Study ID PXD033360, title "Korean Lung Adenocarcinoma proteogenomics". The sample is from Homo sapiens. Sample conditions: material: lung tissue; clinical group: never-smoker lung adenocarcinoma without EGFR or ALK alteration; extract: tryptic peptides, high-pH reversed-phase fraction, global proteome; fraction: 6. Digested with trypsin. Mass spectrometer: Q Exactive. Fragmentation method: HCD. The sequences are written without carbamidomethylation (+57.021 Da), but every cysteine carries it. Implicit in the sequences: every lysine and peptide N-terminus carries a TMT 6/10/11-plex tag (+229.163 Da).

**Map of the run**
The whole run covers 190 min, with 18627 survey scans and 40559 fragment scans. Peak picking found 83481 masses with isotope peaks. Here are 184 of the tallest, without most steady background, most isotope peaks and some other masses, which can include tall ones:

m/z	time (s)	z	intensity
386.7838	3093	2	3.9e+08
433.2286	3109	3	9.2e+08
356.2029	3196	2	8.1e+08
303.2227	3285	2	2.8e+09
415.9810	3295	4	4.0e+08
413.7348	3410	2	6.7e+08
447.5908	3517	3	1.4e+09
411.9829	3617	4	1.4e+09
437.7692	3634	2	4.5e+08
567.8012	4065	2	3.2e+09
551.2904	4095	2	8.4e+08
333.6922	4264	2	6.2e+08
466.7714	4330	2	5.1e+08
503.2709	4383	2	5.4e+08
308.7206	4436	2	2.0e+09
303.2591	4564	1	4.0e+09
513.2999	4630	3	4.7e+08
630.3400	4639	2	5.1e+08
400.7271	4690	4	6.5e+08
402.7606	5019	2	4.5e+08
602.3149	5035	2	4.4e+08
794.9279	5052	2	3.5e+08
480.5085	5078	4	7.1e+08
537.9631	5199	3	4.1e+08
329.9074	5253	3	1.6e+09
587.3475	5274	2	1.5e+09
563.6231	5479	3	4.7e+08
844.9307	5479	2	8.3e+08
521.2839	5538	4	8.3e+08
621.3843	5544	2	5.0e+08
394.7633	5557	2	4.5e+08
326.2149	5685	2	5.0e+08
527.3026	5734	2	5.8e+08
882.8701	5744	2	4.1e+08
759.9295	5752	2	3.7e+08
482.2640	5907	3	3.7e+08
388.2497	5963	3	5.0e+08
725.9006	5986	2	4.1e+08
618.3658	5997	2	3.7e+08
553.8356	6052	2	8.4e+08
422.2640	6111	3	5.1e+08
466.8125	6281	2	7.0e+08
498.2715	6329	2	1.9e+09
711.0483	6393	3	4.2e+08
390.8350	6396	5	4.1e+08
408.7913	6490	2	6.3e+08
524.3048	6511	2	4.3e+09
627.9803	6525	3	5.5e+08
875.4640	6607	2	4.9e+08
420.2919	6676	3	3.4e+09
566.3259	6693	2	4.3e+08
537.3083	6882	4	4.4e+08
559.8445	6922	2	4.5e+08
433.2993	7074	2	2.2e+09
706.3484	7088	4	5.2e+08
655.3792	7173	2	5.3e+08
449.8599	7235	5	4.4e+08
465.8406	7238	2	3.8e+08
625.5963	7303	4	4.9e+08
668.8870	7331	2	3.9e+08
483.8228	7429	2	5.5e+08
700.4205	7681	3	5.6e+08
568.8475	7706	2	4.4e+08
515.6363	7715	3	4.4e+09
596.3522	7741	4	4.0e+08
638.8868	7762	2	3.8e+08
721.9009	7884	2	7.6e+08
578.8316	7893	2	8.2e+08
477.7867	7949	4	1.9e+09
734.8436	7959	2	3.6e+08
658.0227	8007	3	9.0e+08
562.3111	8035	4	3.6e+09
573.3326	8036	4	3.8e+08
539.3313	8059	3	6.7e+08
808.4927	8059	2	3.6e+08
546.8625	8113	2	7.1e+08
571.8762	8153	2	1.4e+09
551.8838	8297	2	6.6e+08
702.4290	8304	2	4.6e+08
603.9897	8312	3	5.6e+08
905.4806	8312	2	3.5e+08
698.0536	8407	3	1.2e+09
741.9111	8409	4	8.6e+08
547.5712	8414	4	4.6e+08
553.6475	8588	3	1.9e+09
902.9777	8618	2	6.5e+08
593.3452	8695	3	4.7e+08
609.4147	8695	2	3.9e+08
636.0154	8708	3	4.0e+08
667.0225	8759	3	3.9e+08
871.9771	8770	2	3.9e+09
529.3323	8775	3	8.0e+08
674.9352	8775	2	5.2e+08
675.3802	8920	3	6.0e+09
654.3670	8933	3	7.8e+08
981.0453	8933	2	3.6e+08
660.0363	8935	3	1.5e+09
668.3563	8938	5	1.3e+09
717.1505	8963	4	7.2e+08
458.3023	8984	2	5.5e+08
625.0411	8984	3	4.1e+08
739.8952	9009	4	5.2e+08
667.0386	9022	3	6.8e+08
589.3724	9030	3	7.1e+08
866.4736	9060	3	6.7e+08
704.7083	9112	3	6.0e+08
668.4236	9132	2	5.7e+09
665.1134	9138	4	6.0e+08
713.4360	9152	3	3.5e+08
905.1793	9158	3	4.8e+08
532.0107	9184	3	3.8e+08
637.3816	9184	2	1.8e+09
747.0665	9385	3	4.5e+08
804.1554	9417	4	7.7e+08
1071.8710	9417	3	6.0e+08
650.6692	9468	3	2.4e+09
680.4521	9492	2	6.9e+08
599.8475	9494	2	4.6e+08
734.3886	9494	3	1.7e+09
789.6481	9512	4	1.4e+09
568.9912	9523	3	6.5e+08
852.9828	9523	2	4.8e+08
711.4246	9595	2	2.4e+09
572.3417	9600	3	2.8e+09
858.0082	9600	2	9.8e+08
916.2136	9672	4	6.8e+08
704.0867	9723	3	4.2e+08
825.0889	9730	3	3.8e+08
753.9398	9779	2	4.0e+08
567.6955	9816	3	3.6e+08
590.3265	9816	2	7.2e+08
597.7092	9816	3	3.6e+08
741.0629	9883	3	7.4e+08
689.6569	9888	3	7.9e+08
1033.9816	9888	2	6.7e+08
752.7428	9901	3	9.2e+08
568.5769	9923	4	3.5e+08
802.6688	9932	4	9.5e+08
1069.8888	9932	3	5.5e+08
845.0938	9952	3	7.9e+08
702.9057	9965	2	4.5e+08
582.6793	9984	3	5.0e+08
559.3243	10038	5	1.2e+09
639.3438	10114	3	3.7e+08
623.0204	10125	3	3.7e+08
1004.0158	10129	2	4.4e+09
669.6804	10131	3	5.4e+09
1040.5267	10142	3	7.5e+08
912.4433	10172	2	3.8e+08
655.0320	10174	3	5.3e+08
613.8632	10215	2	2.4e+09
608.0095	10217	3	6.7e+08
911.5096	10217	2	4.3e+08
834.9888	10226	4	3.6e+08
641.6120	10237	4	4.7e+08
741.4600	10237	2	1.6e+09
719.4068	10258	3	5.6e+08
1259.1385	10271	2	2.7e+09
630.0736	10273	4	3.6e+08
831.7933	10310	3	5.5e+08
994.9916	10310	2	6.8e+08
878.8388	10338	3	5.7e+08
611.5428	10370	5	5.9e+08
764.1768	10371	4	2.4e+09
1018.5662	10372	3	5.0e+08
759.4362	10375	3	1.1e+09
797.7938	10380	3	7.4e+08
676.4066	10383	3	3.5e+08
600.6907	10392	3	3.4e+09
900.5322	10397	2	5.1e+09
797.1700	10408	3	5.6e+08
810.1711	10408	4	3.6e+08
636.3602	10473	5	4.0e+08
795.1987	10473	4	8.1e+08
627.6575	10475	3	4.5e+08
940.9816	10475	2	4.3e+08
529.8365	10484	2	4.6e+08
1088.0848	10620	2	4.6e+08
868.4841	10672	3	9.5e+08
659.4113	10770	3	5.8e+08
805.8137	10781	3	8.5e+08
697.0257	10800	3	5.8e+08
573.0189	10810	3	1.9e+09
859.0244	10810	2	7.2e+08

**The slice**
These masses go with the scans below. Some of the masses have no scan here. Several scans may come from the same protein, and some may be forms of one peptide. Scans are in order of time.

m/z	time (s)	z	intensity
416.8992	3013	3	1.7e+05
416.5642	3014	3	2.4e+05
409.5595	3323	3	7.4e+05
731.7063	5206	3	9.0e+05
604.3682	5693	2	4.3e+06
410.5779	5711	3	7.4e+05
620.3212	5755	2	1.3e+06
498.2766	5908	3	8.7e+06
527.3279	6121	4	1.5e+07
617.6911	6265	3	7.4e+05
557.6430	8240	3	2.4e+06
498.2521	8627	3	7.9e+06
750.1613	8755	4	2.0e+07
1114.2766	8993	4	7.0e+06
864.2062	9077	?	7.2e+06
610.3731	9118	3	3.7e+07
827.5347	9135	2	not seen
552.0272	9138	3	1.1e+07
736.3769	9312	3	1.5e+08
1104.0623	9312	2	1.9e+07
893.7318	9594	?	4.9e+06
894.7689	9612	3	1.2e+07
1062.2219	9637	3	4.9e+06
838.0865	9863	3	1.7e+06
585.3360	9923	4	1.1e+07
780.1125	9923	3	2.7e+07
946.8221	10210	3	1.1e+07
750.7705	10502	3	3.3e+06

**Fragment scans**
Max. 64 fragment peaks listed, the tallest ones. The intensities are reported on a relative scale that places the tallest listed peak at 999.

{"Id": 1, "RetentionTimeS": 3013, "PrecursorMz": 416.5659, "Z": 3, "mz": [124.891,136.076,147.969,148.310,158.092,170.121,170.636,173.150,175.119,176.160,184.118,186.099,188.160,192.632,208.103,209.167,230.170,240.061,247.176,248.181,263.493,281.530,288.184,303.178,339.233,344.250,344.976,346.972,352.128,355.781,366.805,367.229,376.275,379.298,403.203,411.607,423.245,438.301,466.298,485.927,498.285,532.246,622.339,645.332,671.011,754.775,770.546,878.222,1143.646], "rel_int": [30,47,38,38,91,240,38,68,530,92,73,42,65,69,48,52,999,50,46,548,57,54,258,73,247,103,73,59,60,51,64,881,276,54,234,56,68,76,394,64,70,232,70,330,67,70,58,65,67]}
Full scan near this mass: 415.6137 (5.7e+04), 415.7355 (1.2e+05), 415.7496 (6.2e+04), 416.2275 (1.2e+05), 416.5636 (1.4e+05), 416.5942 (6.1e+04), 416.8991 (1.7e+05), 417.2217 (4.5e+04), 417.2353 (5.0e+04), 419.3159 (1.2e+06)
Sequence: HVHLENNR, confident
From: Chondroadherin (CHAD, O15335)
Identified fragments: 158.092 [y1-NH3], 175.119 [y1], 184.118 [b1²⁺], 230.170 [whole tag], 339.233 [a1], 367.229 [b1], 403.203 [y3], 423.245 [b5²⁺], 438.301 [a2], 466.298 [b2], 532.246 [y4], 645.332 [y5]

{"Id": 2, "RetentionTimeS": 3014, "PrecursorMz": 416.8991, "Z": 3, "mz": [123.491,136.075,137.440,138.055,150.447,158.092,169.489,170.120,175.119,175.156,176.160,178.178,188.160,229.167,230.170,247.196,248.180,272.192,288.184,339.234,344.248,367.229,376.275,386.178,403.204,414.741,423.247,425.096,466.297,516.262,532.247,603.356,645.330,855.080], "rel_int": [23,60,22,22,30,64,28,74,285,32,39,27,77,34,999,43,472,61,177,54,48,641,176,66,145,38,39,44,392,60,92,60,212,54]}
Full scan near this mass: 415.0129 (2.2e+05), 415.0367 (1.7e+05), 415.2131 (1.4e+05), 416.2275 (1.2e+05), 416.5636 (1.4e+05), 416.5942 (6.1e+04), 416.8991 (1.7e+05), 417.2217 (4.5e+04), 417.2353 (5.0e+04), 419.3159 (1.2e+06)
Sequence: HVHLENNR with an M+1 precursor, confident
From: Chondroadherin (CHAD, O15335)
Identified fragments: 158.092 [y1-NH3], 175.119 [y1], 230.170 [whole tag], 339.234 [a1], 367.229 [b1], 386.178 [y3-NH3], 403.204 [y3], 423.247 [b5²⁺], 466.297 [b2], 532.247 [y4], 603.356 [b3], 645.330 [y5]

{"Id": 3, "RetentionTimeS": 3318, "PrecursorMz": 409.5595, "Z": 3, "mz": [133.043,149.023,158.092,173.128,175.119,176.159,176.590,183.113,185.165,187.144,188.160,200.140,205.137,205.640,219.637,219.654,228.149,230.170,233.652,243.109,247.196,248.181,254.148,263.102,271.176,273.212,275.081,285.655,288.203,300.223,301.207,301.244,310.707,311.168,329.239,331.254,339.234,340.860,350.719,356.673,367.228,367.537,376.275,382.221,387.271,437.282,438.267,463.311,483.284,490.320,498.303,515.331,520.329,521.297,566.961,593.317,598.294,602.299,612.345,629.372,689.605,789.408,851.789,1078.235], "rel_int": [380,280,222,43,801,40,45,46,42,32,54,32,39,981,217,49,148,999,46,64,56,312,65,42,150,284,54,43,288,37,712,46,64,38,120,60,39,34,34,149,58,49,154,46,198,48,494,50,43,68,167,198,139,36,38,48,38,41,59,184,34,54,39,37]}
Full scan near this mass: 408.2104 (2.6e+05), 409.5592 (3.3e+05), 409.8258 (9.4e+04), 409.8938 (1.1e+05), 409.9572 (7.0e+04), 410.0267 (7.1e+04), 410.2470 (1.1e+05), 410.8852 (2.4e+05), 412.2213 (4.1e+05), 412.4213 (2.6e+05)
Sequence: AHCNQVIR, confident
From: PDZ and LIM domain protein 5 (PDLIM5, Q96HC4)
Identified fragments: 133.043 [Imm-C(cam)], 158.092 [y1-NH3], 175.119 [y1], 219.637 [b2²⁺], 230.170 [whole tag], 243.109 [int(NQ)], 271.176 [y2-NH3], 273.212 [a1], 275.081 [int(CN)], 288.203 [y2], 301.207 [b1], 356.673 [b4²⁺], 387.271 [y3], 438.267 [b2], 498.303 [y4-NH3], 515.331 [y4], 598.294 [b3], 612.345 [y5-NH3], 629.372 [y5], 789.408 [y6]

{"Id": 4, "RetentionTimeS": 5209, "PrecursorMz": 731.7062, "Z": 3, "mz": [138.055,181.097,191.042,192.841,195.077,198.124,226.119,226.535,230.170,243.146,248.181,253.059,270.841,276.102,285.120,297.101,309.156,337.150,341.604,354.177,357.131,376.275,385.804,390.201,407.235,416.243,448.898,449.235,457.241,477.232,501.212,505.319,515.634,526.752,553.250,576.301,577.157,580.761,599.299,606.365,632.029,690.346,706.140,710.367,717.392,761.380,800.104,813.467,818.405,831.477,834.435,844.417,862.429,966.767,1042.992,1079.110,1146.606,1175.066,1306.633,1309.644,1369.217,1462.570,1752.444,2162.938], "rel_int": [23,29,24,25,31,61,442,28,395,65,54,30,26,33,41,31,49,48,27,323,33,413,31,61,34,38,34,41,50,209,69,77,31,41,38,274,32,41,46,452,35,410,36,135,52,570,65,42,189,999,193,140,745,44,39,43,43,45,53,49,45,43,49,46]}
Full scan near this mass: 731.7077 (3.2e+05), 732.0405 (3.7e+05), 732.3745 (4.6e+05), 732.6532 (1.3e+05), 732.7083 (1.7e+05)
Sequence: CSVNATPQQM[+15.9949]PQTEK, confident
From: Presequence protease, mitochondrial (PITRM1, Q5JRX3)
Identified fragments: 198.124 [int(PQ-CO)], 226.119 [int(PQ)], 230.170 [whole tag], 276.102 [int(QM[+15.9949])], 354.177 [int(PQQ)], 376.275 [y1], 390.201 [b1], 407.235 [y5-H2O²⁺], 416.243 [y5²⁺], 449.235 [a2], 477.232 [b2], 501.212 [int(PQQM[+15.9949])], 505.319 [y2], 576.301 [b3], 606.365 [y3], 690.346 [b4], 717.392 [y4-NH3], 761.380 [b5], 813.467 [y5-H2O], 831.477 [y5], 834.435 [a6], 844.417 [b6-H2O], 862.429 [b6]

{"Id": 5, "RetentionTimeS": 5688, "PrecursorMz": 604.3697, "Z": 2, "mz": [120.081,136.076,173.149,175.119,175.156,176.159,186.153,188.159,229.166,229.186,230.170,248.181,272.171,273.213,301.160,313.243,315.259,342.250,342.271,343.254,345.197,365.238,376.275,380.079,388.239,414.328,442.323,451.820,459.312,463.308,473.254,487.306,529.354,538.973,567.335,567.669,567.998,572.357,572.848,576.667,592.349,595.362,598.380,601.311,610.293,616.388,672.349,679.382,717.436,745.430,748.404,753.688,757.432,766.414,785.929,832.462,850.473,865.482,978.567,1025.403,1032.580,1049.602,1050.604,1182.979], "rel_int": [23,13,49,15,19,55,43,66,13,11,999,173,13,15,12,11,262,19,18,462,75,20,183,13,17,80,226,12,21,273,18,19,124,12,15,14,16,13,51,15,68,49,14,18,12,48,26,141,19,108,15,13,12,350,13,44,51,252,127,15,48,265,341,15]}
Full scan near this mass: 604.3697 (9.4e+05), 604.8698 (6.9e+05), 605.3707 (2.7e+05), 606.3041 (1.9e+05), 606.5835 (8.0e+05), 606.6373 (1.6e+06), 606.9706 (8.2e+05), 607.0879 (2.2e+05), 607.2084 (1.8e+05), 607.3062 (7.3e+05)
Sequence: LVSSESK, confident
From: Wolframin (WFS1, O76024)
Identified fragments: 230.170 [whole tag], 315.259 [a1], 343.254 [b1], 376.275 [y1], 414.328 [a2], 442.323 [b2], 463.308 [y2], 529.354 [b3], 592.349 [y3], 595.362 [precursor-H2O²⁺], 598.380 [b4-H2O], 616.388 [b4], 679.382 [y4], 717.436 [a5], 745.430 [b5], 748.404 [y5-H2O], 766.414 [y5], 832.462 [b6], 865.482 [y6]

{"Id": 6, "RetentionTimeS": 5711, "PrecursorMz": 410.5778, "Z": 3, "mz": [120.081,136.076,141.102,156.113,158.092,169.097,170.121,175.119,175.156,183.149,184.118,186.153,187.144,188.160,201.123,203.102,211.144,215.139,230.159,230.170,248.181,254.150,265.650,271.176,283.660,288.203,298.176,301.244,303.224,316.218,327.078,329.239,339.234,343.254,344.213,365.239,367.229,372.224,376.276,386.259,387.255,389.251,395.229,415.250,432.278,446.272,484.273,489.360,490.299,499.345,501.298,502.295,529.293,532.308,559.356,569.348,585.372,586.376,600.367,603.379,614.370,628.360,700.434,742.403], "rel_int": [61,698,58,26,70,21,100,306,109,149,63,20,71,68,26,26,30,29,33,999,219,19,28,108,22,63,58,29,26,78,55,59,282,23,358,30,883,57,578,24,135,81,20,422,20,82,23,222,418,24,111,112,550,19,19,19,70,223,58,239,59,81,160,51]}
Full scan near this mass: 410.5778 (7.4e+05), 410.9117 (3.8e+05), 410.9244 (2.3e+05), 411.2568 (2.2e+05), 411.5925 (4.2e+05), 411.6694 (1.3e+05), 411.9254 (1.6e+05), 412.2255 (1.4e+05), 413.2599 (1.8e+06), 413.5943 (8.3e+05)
Sequence: HYPLTTLR, confident
From: Tensin-4 (TNS4, Q8IZW8)
Identified fragments: 136.076 [Imm-Y], 158.092 [y1-NH3], 175.119 [y1], 184.118 [b1²⁺], 230.170 [whole tag], 265.650 [b2²⁺], 271.176 [y2-NH3], 288.203 [y2], 339.234 [a1], 367.229 [b1], 372.224 [y3-NH3], 389.251 [y3], 490.299 [y4], 502.295 [a2], 585.372 [y5-H2O], 603.379 [y5], 700.434 [y6]

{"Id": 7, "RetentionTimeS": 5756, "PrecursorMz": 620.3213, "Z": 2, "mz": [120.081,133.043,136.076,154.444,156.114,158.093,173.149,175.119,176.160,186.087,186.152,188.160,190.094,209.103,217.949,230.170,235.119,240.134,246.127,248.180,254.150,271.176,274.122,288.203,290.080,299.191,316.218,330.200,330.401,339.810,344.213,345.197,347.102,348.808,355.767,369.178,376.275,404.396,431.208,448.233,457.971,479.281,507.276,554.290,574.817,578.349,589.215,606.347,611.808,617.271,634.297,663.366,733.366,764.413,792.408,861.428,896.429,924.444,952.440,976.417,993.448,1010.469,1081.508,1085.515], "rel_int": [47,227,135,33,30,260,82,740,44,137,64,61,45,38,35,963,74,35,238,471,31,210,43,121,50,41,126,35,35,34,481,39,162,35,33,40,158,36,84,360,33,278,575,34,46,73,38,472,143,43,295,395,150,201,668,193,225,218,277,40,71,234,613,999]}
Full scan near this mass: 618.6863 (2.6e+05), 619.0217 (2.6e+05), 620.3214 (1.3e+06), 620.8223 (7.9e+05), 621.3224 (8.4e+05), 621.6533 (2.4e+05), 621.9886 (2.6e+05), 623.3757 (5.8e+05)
Sequence: NYVGECIR, confident
From: Presequence protease, mitochondrial (PITRM1, Q5JRX3)
Identified fragments: 133.043 [Imm-C(cam)], 136.076 [Imm-Y], 158.093 [y1-NH3], 175.119 [y1], 230.170 [whole tag], 246.127 [int(CI-CO)], 271.176 [y2-NH3], 274.122 [int(CI)], 288.203 [y2], 290.080 [int(EC)], 316.218 [a1], 344.213 [b1], 347.102 [int(GEC)], 431.208 [y3-NH3], 448.233 [y3], 479.281 [a2], 507.276 [b2], 578.349 [a3], 606.347 [b3], 611.808 [precursor-NH3²⁺], 617.271 [y5-NH3], 634.297 [y5], 663.366 [b4], 733.366 [y6], 764.413 [a5], 792.408 [b5], 896.429 [y7], 924.444 [a6], 952.440 [b6]

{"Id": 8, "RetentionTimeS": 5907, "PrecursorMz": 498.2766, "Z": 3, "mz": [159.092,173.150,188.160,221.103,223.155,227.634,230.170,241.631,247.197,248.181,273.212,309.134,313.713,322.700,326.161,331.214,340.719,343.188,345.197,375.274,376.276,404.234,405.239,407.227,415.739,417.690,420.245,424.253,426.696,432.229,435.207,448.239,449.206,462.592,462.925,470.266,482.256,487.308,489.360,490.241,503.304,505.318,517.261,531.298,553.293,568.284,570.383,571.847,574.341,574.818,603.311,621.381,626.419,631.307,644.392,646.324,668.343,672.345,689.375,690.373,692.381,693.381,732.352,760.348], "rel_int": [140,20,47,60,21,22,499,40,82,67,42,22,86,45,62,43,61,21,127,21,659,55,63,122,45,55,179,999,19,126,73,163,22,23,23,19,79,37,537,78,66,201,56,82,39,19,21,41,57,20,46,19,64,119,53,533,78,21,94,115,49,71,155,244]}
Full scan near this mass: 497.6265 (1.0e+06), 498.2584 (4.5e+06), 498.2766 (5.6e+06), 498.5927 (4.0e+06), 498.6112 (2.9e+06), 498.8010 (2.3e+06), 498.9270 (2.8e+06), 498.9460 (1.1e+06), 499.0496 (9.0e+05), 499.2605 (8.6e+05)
Sequence: DSVDWREK, confident
From: Cathepsin S (CTSS, P25774)
Identified fragments: 159.092 [Imm-W], 230.170 [whole tag], 322.700 [y3-NH3²⁺], 331.214 [y3²⁺], 343.188 [int(WR)], 345.197 [b1], 376.276 [y1], 404.234 [a2], 415.739 [y4-NH3²⁺], 424.253 [y4²⁺], 432.229 [b2], 487.308 [y2-H2O], 503.304 [a3], 505.318 [y2], 531.298 [b3], 574.818 [y7²⁺], 644.392 [y3-NH3], 646.324 [b4]

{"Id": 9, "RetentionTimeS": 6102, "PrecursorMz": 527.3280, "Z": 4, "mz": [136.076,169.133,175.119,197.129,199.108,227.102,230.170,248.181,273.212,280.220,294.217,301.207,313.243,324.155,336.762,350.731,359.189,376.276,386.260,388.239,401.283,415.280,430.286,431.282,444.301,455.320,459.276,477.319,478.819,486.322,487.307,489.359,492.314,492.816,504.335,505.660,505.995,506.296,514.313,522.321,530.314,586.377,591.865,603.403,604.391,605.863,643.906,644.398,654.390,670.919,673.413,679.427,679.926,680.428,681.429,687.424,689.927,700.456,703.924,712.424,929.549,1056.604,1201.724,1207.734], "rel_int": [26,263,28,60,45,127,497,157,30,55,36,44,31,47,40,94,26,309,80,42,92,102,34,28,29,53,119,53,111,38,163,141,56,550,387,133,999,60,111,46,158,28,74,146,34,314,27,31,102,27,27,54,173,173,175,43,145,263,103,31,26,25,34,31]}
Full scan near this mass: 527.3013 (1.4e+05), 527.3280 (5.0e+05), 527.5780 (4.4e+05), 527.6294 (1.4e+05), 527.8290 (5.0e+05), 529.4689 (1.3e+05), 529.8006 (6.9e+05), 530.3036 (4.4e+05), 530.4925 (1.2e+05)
Sequence: ASAAPKPEPVPVQK, confident
From: PDZ and LIM domain protein 5 (PDLIM5, Q96HC4)
Identified fragments: 230.170 [whole tag], 273.212 [a1], 301.207 [b1], 324.155 [int(PEP)], 350.731 [y4²⁺], 376.276 [y1], 388.239 [b2], 431.282 [a3], 459.276 [b3], 486.322 [y2-H2O], 487.307 [y2-NH3], 492.816 [b6²⁺], 504.335 [y2], 530.314 [b4], 586.377 [y3-NH3], 603.403 [y3], 605.863 [b8²⁺], 654.390 [b9²⁺], 700.456 [y4], 703.924 [b10²⁺]

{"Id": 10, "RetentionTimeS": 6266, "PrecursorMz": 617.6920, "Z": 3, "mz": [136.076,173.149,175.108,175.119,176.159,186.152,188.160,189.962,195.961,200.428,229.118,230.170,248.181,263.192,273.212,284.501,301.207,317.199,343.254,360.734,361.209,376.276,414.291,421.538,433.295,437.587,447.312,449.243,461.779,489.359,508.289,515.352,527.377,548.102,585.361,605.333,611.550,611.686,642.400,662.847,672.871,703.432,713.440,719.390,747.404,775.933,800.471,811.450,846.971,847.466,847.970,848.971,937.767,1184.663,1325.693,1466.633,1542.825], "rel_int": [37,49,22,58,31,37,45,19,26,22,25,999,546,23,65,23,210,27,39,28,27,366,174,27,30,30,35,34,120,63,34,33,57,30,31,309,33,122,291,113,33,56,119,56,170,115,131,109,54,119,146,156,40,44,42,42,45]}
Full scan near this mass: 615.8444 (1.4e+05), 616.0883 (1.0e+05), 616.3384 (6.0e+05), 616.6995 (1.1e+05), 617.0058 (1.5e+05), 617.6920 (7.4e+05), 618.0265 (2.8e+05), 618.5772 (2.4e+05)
Sequence: ALLDASETTSTRK, confident
From: E3 ubiquitin/ISG15 ligase TRIM25 (TRIM25, Q14258)
Identified fragments: 229.118 [int(LD)], 230.170 [whole tag], 273.212 [a1], 301.207 [b1], 360.734 [y4²⁺], 376.276 [y1], 414.291 [b2], 461.779 [y6²⁺], 515.352 [y2-NH3], 527.377 [b3], 605.333 [y9²⁺], 611.686 [precursor-H2O³⁺], 642.400 [b4], 662.847 [y10²⁺], 703.432 [y4-NH3], 713.440 [b5], 719.390 [y11²⁺], 775.933 [y12²⁺], 800.471 [b6]

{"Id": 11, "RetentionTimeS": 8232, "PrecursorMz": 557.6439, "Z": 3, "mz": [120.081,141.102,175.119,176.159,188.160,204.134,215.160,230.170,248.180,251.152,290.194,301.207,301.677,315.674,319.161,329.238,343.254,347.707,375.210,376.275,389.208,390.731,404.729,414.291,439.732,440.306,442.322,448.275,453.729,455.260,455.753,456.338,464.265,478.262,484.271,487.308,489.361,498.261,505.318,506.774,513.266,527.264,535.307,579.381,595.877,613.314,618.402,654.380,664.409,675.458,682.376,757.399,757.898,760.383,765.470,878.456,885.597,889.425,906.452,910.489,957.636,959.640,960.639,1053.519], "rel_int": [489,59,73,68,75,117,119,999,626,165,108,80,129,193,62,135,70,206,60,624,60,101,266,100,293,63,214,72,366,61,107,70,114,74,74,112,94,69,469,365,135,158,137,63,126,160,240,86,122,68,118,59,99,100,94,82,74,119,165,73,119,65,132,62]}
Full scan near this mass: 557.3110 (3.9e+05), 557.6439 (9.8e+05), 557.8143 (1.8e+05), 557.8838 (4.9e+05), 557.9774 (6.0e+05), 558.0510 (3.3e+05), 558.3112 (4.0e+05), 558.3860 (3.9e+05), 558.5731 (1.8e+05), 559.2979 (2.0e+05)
Sequence: RDEFEFLEK, confident
From: E3 ubiquitin/ISG15 ligase TRIM25 (TRIM25, Q14258)
Identified fragments: 120.081 [Imm-F], 230.170 [whole tag], 251.152 [b2²⁺], 315.674 [b3²⁺], 376.275 [y1], 389.208 [b4²⁺], 453.729 [b5²⁺], 484.271 [b2-NH3], 487.308 [y2-H2O], 505.318 [y2], 527.264 [b6²⁺], 613.314 [b3-NH3], 618.402 [y3], 760.383 [b4-NH3], 765.470 [y4], 878.456 [a5], 889.425 [b5-NH3], 906.452 [b5], 1053.519 [b6]

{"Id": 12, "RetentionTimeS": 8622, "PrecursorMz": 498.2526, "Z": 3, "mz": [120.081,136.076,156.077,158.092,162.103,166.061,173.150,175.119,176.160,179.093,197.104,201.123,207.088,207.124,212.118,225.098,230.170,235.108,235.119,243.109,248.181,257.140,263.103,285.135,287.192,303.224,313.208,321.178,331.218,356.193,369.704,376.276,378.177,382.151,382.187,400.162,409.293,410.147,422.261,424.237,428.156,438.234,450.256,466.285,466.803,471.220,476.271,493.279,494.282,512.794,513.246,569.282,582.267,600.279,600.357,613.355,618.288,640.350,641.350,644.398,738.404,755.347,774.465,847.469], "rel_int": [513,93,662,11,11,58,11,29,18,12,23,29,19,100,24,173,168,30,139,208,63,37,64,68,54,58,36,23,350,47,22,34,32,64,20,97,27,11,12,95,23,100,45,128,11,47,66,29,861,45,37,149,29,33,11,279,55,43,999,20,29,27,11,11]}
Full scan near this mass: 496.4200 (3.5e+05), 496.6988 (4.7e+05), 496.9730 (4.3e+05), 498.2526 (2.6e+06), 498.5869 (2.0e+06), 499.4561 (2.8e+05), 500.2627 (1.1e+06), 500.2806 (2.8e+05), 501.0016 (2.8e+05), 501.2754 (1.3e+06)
Sequence: no reliable match

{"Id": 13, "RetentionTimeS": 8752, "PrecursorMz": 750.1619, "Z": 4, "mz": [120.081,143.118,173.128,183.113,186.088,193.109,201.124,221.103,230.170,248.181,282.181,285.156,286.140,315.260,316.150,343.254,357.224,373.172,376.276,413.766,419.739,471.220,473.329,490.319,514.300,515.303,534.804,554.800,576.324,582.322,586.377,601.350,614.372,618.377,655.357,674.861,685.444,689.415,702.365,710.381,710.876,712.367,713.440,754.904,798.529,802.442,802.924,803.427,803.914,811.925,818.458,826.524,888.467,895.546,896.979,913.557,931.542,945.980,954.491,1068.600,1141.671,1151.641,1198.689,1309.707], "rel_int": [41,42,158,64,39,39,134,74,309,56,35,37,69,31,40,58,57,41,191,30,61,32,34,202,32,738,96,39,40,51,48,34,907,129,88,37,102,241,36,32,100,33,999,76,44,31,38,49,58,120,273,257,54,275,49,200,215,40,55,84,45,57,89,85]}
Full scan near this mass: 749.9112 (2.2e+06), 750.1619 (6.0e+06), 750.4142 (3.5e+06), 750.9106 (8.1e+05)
Sequence: IGDVVLSIDGINAQGM[+15.9949]THLEAQNK, probable
From: PDZ and LIM domain protein 5 (PDLIM5, Q96HC4)
Identified fragments: 173.128 [int(LS-CO)], 183.113 [int(LS-H2O)], 186.088 [int(NA)], 201.124 [int(LS)], 230.170 [whole tag], 285.156 [int(GIN)], 286.140 [int(IDG)], 315.260 [a1], 316.150 [int(SID)], 343.254 [b1], 373.172 [int(SIDG)], 376.276 [y1], 490.319 [y2], 515.303 [b3], 534.804 [y7²⁺], 576.324 [y8-H2O²⁺], 586.377 [a4], 601.350 [y3-NH3], 614.372 [b4], 618.377 [y3], 685.444 [a5], 689.415 [y4], 713.440 [b5], 798.529 [a6], 818.458 [y5], 826.524 [b6], 895.546 [b7-H2O], 913.557 [b7], 931.542 [y6], 1068.600 [y7], 1141.671 [b9], 1151.641 [y8-H2O], 1198.689 [b10], 1309.707 [y10-CH4SO]

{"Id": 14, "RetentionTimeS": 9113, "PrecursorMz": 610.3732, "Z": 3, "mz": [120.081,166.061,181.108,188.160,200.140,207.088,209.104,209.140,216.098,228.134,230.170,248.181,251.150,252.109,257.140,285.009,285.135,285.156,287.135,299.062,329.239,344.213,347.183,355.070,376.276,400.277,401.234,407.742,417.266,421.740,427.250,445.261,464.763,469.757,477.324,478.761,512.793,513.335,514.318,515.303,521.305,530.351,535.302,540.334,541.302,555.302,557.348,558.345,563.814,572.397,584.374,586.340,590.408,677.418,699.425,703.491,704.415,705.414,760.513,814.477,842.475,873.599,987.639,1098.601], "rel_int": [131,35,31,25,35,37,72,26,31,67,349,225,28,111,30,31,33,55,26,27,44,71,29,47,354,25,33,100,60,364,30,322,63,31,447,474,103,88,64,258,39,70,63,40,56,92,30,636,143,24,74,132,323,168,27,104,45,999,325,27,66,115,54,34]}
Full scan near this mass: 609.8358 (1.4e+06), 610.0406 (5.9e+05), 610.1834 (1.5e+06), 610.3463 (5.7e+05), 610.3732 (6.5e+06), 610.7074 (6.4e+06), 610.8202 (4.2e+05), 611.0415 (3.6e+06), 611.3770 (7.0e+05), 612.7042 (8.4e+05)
Sequence: NTLFHNLGLLTK, confident
From: Cell surface hyaluronidase CEMIP2 (CEMIP2, Q9UHN6)
Identified fragments: 120.081 [Imm-F], 200.140 [int(NL-CO)], 228.134 [int(NL)], 230.170 [whole tag], 252.109 [int(HN)], 257.140 [int(FH-CO)], 285.135 [int(FH)], 285.156 [int(NLG)], 344.213 [b1], 376.276 [y1], 417.266 [a2], 421.740 [b5²⁺], 427.250 [b2-H2O], 445.261 [b2], 469.757 [b6-H2O²⁺], 477.324 [y2], 478.761 [b6²⁺], 530.351 [a3], 535.302 [b7²⁺], 540.334 [b3-H2O], 555.302 [b8-NH3²⁺], 558.345 [b3], 563.814 [b8²⁺], 572.397 [y3-H2O], 590.408 [y3], 677.418 [a4], 703.491 [y4], 705.414 [b4], 760.513 [y5], 814.477 [a5], 842.475 [b5], 873.599 [y6], 987.639 [y7]

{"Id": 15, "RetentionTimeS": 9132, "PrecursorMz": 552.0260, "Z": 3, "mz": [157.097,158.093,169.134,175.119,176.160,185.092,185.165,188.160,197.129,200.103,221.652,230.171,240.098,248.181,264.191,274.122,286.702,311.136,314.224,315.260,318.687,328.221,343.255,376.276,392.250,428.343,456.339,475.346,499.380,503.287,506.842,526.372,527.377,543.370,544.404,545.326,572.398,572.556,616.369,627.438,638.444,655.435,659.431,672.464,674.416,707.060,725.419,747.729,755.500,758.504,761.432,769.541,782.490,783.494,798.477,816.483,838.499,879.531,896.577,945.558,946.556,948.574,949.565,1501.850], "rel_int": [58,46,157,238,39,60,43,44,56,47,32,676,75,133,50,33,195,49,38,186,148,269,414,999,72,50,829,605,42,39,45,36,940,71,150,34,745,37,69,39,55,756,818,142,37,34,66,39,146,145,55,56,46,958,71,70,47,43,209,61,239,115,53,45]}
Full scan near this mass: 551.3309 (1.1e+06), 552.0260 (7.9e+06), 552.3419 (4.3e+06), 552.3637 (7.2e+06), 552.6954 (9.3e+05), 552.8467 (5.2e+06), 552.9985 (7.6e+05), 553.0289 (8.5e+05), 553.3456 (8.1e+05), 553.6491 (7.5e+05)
Sequence: LLAQQLVSPVK, confident
From: Malonyl-CoA-acyl carrier protein transacylase, mitochondrial (MCAT, Q8IVS2)
Identified fragments: 157.097 [int(SP-CO)], 169.134 [int(PV-CO)], 185.092 [int(SP)], 197.129 [int(PV)], 200.103 [int(AQ)], 230.171 [whole tag], 286.702 [y3²⁺], 315.260 [a1], 343.255 [b1], 376.276 [y1], 428.343 [a2], 456.339 [b2], 475.346 [y2], 499.380 [a3], 527.377 [b3], 572.398 [y3], 627.438 [a4], 655.435 [b4], 659.431 [y4], 755.500 [a5], 758.504 [y5], 783.494 [b5], 896.577 [b6]

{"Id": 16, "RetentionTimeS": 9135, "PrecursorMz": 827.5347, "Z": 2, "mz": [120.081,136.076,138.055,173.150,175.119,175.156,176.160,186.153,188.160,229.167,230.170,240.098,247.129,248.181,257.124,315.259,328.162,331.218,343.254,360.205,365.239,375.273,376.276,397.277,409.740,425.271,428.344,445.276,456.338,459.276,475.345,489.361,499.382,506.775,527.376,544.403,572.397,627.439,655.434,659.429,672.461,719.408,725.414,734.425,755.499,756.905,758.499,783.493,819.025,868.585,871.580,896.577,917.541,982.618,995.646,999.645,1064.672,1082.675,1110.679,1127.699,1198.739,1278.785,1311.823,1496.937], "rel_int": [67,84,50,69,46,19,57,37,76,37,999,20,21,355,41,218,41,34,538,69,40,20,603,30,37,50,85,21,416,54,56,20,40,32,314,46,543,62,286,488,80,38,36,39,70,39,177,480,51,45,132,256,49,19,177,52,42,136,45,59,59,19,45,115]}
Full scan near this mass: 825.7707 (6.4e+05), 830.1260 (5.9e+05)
Same neutral mass as scan 15, in a different charge state and at about the same time. Shared peaks include that scan's b4, b5, b6, y1, y2, y3, y4 and y5.
Sequence: LLAQQLVSPVK, confident
From: Malonyl-CoA-acyl carrier protein transacylase, mitochondrial (MCAT, Q8IVS2)
Identified fragments: 230.170 [whole tag], 257.124 [int(QQ)], 315.259 [a1], 328.162 [int(AQQ)], 343.254 [b1], 376.276 [y1], 428.344 [a2], 456.338 [b2], 475.345 [y2], 499.382 [a3], 527.376 [b3], 572.397 [y3], 627.439 [a4], 655.434 [b4], 659.429 [y4], 755.499 [a5], 758.499 [y5], 783.493 [b5], 819.025 [precursor-NH3²⁺], 868.585 [a6], 871.580 [y6], 896.577 [b6], 982.618 [y7-NH3], 995.646 [b7], 999.645 [y7], 1064.672 [b8-H2O], 1082.675 [b8], 1110.679 [y8-NH3], 1127.699 [y8], 1198.739 [y9], 1311.823 [y10]

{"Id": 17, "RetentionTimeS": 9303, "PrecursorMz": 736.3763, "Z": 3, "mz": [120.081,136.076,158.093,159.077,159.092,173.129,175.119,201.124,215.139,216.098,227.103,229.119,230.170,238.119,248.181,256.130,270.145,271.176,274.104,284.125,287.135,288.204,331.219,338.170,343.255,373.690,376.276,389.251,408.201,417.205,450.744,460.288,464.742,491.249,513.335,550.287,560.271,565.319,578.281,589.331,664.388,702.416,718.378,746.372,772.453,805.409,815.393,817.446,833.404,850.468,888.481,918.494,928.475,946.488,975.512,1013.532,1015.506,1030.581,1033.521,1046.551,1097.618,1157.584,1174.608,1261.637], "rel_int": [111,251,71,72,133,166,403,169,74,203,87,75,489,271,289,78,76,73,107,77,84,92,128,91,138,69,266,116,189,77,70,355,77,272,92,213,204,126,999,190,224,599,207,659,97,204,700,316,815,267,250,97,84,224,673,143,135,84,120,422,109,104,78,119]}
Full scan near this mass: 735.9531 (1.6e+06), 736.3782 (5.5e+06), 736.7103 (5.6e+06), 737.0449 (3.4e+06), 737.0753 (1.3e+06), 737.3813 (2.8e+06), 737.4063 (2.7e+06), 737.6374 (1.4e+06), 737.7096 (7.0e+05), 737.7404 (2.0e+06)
Sequence: TCSPASLSQASADLEATLR, confident
From: E3 ubiquitin/ISG15 ligase TRIM25 (TRIM25, Q14258)
Identified fragments: 158.093 [y1-NH3], 159.077 [int(AS)], 173.129 [int(SL-CO)], 175.119 [y1], 201.124 [int(SL)], 215.139 [int(TL)], 216.098 [int(SQ)], 229.119 [int(DL)], 230.170 [whole tag], 238.119 [int(SPA-H2O)], 256.130 [int(SPA)], 271.176 [y2-NH3], 274.104 [int(SAD)], 287.135 [int(SQA)], 288.204 [y2], 331.219 [b1], 389.251 [y3], 460.288 [y4], 491.249 [b2], 550.287 [a3], 560.271 [b3-H2O], 578.281 [b3], 589.331 [y5], 702.416 [y6], 718.378 [a5], 746.372 [b5], 805.409 [a6], 815.393 [b6-H2O], 817.446 [y7], 833.404 [b6], 888.481 [y8], 918.494 [a7], 928.475 [b7-H2O], 946.488 [b7], 975.512 [y9], 1015.506 [b8-H2O], 1033.521 [b8], 1046.551 [y10], 1157.584 [y11-NH3], 1174.608 [y11], 1261.637 [y12]
Probable co-eluting peptide: TFSVWYVPEVTGTHK, 3+, precursor 737.07. Ions: 376.276 [y1], 513.335 [y2], 565.319 [b3], 664.388 [b4], 772.453 [y5], 850.468 [b5], 1013.532 [b6], 1097.618 [y8]

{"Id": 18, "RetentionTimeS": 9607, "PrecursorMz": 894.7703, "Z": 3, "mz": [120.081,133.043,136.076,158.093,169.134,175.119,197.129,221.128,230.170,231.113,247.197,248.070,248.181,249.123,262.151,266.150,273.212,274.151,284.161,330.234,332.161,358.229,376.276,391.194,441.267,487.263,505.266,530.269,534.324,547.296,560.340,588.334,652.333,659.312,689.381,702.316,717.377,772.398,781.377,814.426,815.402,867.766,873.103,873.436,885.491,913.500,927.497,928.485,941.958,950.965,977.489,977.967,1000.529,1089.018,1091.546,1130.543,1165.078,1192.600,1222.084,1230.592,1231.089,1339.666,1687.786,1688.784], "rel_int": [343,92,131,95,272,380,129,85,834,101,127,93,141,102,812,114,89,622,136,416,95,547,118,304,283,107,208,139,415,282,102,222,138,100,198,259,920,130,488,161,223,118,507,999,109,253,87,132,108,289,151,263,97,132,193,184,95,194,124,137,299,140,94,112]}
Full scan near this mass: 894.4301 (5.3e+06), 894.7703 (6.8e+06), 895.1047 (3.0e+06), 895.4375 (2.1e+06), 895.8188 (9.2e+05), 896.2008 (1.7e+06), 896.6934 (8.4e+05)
Sequence: QM[+15.9949]FEPVSCTFTYLLGDRESR with an M+1 precursor, probable
From: Persulfide dioxygenase ETHE1, mitochondrial (ETHE1, O95571)
Identified fragments: 120.081 [Imm-F], 133.043 [Imm-C(cam)], 136.076 [Imm-Y], 158.093 [y1-NH3], 169.134 [int(PV-CO)], 175.119 [y1], 197.129 [int(PV)], 221.128 [int(TF-CO)], 230.170 [whole tag], 231.113 [int(TF-H2O)], 248.070 [int(SC)], 249.123 [int(TF)], 262.151 [y2], 266.150 [int(PVS-H2O)], 274.151 [y4²⁺], 284.161 [int(PVS)], 330.234 [a1], 358.229 [b1], 391.194 [y3], 441.267 [b2-CH4SO], 505.266 [b2], 530.269 [y4-NH3], 547.296 [y4], 588.334 [b3-CH4SO], 652.333 [b3], 702.316 [y6-NH3], 717.377 [b4-CH4SO], 781.377 [b4], 814.426 [b5-CH4SO], 815.402 [y7-NH3], 873.103 [precursor-CH4SO³⁺], 873.436 [precursor-CH4SO³⁺ M+1], 913.500 [b6-CH4SO], 927.497 [y8-H2O], 928.485 [y8-NH3], 941.958 [y16-H2O²⁺], 950.965 [y16²⁺], 977.489 [b6], 1000.529 [b7-CH4SO], 1089.018 [y18²⁺], 1091.546 [y9-NH3], 1192.600 [y10-NH3], 1339.666 [y11-NH3], 1687.786 [y14-NH3], 1688.784 [y14-NH3 M+1]

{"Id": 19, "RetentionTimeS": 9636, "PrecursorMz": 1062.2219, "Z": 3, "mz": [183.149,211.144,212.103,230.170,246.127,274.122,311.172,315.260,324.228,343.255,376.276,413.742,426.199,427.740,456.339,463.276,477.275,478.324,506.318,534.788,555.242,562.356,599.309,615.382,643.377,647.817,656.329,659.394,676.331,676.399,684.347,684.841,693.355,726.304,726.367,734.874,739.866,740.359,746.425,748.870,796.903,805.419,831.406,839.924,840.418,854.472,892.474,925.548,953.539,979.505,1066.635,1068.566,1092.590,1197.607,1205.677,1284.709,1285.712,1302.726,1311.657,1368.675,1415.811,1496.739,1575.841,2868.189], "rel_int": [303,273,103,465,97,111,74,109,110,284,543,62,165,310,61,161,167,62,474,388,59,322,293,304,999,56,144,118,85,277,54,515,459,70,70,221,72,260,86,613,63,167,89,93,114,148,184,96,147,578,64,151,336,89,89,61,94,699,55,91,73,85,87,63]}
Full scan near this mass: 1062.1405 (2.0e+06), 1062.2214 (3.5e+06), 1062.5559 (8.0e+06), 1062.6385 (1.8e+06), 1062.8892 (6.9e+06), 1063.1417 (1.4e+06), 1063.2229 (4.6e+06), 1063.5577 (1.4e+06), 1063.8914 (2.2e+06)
Sequence: IYHPNVDENGQICLPIISSENWK, confident
From: Ubiquitin/ISG15-conjugating enzyme E2 L6 (UBE2L6, O14933)
Identified fragments: 183.149 [int(LP-CO)], 211.144 [int(LP)], 212.103 [int(PN)], 230.170 [whole tag], 246.127 [int(IC-CO)], 274.122 [int(IC)], 311.172 [int(PNV)], 315.260 [a1], 324.228 [int(LPI)], 343.255 [b1], 376.276 [y1], 426.199 [int(PNVD)], 427.740 [b5²⁺], 477.275 [b6²⁺], 478.324 [a2], 506.318 [b2], 534.788 [b7²⁺], 555.242 [int(PNVDE)], 562.356 [y2], 599.309 [b8²⁺], 615.382 [a3], 643.377 [b3], 647.817 [b9-NH3²⁺], 656.329 [b9²⁺], 676.331 [b10-NH3²⁺], 676.399 [y3], 684.841 [b10²⁺], 739.866 [b11-H2O²⁺], 740.359 [b11-NH3²⁺], 748.870 [b11²⁺], 796.903 [b12-NH3²⁺], 805.419 [b12²⁺], 854.472 [b5], 892.474 [y5], 925.548 [a6], 953.539 [b6], 979.505 [y6], 1068.566 [b7], 1092.590 [y7], 1197.607 [b8], 1205.677 [y8], 1284.709 [y9-H2O], 1285.712 [y9-H2O M+1], 1302.726 [y9], 1311.657 [b9], 1368.675 [b10], 1415.811 [y10], 1496.739 [b11], 1575.841 [y11]

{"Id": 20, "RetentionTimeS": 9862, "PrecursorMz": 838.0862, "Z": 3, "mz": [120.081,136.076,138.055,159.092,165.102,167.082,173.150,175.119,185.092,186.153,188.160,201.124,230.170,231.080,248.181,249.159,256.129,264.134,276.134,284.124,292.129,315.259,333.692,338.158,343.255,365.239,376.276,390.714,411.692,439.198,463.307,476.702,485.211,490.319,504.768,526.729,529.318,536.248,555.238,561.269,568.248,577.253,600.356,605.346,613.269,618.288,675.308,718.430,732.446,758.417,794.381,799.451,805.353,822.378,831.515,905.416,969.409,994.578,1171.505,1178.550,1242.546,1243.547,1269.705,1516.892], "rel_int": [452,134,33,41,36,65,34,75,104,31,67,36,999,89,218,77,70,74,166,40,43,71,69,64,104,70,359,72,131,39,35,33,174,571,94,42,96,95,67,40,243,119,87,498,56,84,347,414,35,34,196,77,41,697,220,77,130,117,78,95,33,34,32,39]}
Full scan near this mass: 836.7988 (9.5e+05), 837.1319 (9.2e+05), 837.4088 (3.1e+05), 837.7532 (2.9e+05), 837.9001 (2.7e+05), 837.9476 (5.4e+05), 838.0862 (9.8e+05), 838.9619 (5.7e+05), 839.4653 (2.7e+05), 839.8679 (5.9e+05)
Sequence: GCNGGFM[+15.9949]TTAFQYIIDNK with an M+1 precursor, confident
From: Cathepsin S (CTSS, P25774)
Identified fragments: 120.081 [Imm-F], 136.076 [Imm-Y], 230.170 [whole tag], 264.134 [int(QY-CO)], 276.134 [int(FQ)], 292.129 [int(QY)], 376.276 [y1], 439.198 [int(FQY)], 490.319 [y2], 561.269 [b3], 605.346 [y3], 618.288 [b4], 675.308 [b5], 718.430 [y4], 794.381 [a6], 805.353 [b6-NH3], 822.378 [b6], 831.515 [y5], 905.416 [b7-CH4SO], 969.409 [b7], 994.578 [y6], 1171.505 [b9], 1178.550 [b10-CH4SO], 1242.546 [b10], 1243.547 [b10 M+1], 1269.705 [y8]

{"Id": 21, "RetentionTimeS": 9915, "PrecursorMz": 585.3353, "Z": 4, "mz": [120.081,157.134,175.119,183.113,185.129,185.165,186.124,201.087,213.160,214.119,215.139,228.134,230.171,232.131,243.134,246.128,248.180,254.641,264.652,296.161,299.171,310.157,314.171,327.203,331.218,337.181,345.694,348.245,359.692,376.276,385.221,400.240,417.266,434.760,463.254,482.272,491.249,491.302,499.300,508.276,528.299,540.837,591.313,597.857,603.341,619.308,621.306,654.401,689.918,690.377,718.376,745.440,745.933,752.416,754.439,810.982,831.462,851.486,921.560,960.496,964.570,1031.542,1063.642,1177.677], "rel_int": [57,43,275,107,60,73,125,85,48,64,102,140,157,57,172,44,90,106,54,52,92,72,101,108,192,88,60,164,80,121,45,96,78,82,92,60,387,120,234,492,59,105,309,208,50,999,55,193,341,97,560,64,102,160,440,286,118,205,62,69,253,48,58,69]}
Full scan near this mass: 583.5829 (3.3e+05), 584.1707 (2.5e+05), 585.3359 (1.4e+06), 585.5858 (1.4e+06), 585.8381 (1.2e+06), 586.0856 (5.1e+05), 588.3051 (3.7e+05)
Sequence: TCQVLEALNVLVNRPNIR, confident
From: Ubiquitin/ISG15-conjugating enzyme E2 L6 (UBE2L6, O14933)
Identified fragments: 157.134 [int(AL-CO)], 175.119 [y1], 185.129 [int(AL)], 185.165 [int(VL-CO)], 186.124 [int(NV-CO)], 201.087 [int(EA)], 213.160 [int(VL)], 214.119 [int(NV)], 215.139 [int(LE-CO)], 228.134 [int(QV)], 230.171 [whole tag], 243.134 [int(LE)], 296.161 [int(LEA-H2O)], 299.171 [int(ALN)], 314.171 [int(LEA)], 327.203 [int(LNV)], 331.218 [b1], 434.760 [y7²⁺], 463.254 [a2], 482.272 [y4-NH3], 491.249 [b2], 491.302 [y8²⁺], 499.300 [y4], 540.837 [y9²⁺], 591.313 [a3], 597.857 [y10²⁺], 619.308 [b3], 654.401 [y11²⁺], 689.918 [y12²⁺], 690.377 [a4], 718.376 [b4], 745.440 [y13-H2O²⁺], 745.933 [y13-NH3²⁺], 752.416 [y6-NH3], 754.439 [y13²⁺], 810.982 [y14²⁺], 831.462 [b5], 851.486 [y7-NH3], 960.496 [b6], 964.570 [y8-NH3], 1031.542 [b7], 1063.642 [y9-NH3], 1177.677 [y10-NH3]

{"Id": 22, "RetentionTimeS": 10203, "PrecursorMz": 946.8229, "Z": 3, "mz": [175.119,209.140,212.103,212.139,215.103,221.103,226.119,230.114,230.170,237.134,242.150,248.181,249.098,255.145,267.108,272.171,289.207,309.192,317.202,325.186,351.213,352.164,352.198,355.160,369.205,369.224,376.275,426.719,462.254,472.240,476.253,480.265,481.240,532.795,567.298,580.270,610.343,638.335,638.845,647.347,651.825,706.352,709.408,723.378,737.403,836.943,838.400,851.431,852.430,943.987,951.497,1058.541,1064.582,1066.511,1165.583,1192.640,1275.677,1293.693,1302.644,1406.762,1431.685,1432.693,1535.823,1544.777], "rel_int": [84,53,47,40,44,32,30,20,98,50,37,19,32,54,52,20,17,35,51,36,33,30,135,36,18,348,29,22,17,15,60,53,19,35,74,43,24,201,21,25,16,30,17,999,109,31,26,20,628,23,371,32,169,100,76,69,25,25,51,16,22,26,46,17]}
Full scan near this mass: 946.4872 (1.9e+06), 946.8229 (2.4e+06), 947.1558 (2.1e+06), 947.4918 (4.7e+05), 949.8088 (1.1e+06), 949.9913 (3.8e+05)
Sequence: SYSAVDVLQTLEHVDLDPQEPPR with an M+1 precursor, confident
From: Malonyl-CoA-acyl carrier protein transacylase, mitochondrial (MCAT, Q8IVS2)
Identified fragments: 175.119 [y1], 209.140 [int(HV-CO)], 212.103 [int(QT-H2O)], 215.103 [int(VD)], 226.119 [int(PQ)], 230.114 [int(QT)], 230.170 [whole tag], 237.134 [int(HV)], 242.150 [int(LQ)], 249.098 [int(EH-H2O)], 255.145 [y2-NH3], 267.108 [int(EH)], 272.171 [y2], 289.207 [a1], 317.202 [b1], 351.213 [y3-H2O], 352.164 [int(HVD)], 352.198 [y3-NH3], 355.160 [int(PQE)], 369.224 [y3], 462.254 [b2-H2O], 472.240 [int(QTLE)], 476.253 [y8²⁺], 480.265 [b2], 481.240 [y4-NH3], 567.298 [b3], 610.343 [a4], 638.335 [b4], 651.825 [y11²⁺], 706.352 [y6-NH3], 709.408 [a5], 723.378 [y6], 737.403 [b5], 836.943 [b13²⁺], 838.400 [y7], 852.430 [b6], 943.987 [b15²⁺], 951.497 [b7], 1064.582 [b8], 1066.511 [y9], 1165.583 [y10], 1192.640 [b9], 1275.677 [b10-H2O], 1293.693 [b10], 1302.644 [y11], 1406.762 [b11], 1431.685 [y12], 1432.693 [y12 M+1], 1535.823 [b12], 1544.777 [y13]

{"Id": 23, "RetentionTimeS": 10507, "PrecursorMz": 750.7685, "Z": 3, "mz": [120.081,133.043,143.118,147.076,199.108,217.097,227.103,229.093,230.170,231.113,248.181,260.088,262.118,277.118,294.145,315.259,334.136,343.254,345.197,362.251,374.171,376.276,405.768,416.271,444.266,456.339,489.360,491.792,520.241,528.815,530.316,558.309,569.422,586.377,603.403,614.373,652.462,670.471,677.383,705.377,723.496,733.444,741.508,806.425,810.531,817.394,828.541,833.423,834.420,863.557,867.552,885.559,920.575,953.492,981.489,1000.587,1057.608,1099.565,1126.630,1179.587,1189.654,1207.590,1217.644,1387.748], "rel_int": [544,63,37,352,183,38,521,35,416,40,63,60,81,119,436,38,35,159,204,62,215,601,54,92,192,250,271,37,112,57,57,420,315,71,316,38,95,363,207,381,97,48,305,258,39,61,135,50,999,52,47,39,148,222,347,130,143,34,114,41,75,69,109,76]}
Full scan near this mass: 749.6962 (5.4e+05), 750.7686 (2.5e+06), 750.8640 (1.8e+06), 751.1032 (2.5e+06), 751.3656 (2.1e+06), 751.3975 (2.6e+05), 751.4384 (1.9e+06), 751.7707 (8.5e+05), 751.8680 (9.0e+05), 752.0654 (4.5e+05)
Sequence: LLLTASGDGCLGIFNIK, confident
From: WD repeat-containing protein 55 (WDR55, Q9H6Y2)
Identified fragments: 120.081 [Imm-F], 133.043 [Imm-C(cam)], 230.170 [whole tag], 260.088 [int(SGD)], 315.259 [a1], 343.254 [b1], 376.276 [y1], 456.339 [b2], 489.360 [y2], 569.422 [b3], 586.377 [y3-NH3], 603.403 [y3], 652.462 [b4-H2O], 670.471 [b4], 723.496 [b5-H2O], 733.444 [y4-NH3], 741.508 [b5], 810.531 [b6-H2O], 828.541 [b6], 863.557 [y5], 867.552 [b7-H2O], 885.559 [b7], 920.575 [y6], 1000.587 [b8], 1057.608 [b9], 1189.654 [a10], 1217.644 [b10], 1387.748 [b12]

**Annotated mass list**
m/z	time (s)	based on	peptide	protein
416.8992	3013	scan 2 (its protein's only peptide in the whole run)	HVHLENNR with an M+1 precursor	CHAD (rests on one peptide)
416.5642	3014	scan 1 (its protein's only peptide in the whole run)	HVHLENNR	CHAD (rests on one peptide)
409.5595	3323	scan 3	AHCNQVIR	PDLIM5
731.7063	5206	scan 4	CSVNATPQQM[+15.9949]PQTEK	PITRM1
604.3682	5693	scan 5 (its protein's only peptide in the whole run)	LVSSESK	WFS1 (rests on one peptide)
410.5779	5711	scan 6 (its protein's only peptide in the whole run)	HYPLTTLR	TNS4 (rests on one peptide)
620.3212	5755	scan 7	NYVGECIR	PITRM1
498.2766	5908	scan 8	DSVDWREK	CTSS
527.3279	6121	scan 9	ASAAPKPEPVPVQK	PDLIM5
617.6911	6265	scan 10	ALLDASETTSTRK	TRIM25
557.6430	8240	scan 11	RDEFEFLEK	TRIM25
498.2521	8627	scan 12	unknown	-
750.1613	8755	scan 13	IGDVVLSIDGINAQGM[+15.9949]THLEAQNK	PDLIM5
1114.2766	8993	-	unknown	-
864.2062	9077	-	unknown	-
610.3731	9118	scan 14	NTLFHNLGLLTK	CEMIP2
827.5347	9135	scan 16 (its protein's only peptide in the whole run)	LLAQQLVSPVK	MCAT (rests on one peptide)
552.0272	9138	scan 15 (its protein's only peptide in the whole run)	LLAQQLVSPVK	MCAT (rests on one peptide)
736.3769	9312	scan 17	TCSPASLSQASADLEATLR	TRIM25
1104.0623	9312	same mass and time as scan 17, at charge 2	TCSPASLSQASADLEATLR	TRIM25
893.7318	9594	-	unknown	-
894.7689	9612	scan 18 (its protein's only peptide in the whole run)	QM[+15.9949]FEPVSCTFTYLLGDRESR with an M+1 precursor	ETHE1 (rests on one peptide)
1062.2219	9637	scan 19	IYHPNVDENGQICLPIISSENWK	UBE2L6
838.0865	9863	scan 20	GCNGGFM[+15.9949]TTAFQYIIDNK with an M+1 precursor	CTSS
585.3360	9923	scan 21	TCQVLEALNVLVNRPNIR	UBE2L6
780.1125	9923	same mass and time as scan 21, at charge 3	TCQVLEALNVLVNRPNIR	UBE2L6
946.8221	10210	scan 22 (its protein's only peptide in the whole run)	SYSAVDVLQTLEHVDLDPQEPPR with an M+1 precursor	MCAT (rests on one peptide)
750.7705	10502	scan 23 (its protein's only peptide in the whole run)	LLLTASGDGCLGIFNIK	WDR55 (rests on one peptide)

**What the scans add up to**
- Scans 3, 9 and 13: 3 peptides of PDZ and LIM domain protein 5 (PDLIM5, Q96HC4). These scans cover residues 46-69, 84-97 and 421-428 of its 596 residues.
- Scans 4 and 7: 2 peptides of Presequence protease, mitochondrial (PITRM1, Q5JRX3). These scans cover residues 780-794 and 864-871 of its 1037 residues.
- Scans 8 and 20: 2 peptides of Cathepsin S (CTSS, P25774). These scans cover residues 117-124 and 179-196 of its 331 residues.
- Scans 10, 11 and 17: 3 peptides of E3 ubiquitin/ISG15 ligase TRIM25 (TRIM25, Q14258). These scans cover residues 185-203, 250-262 and 302-310 of its 630 residues.
- Scans 15, 16 and 22: 2 peptides of Malonyl-CoA-acyl carrier protein transacylase, mitochondrial (MCAT, Q8IVS2). These scans cover residues 315-325 and 368-390 of its 390 residues.
- Scans 19 and 21: 2 peptides of Ubiquitin/ISG15-conjugating enzyme E2 L6 (UBE2L6, O14933). These scans cover residues 74-96 and 101-118 of its 153 residues.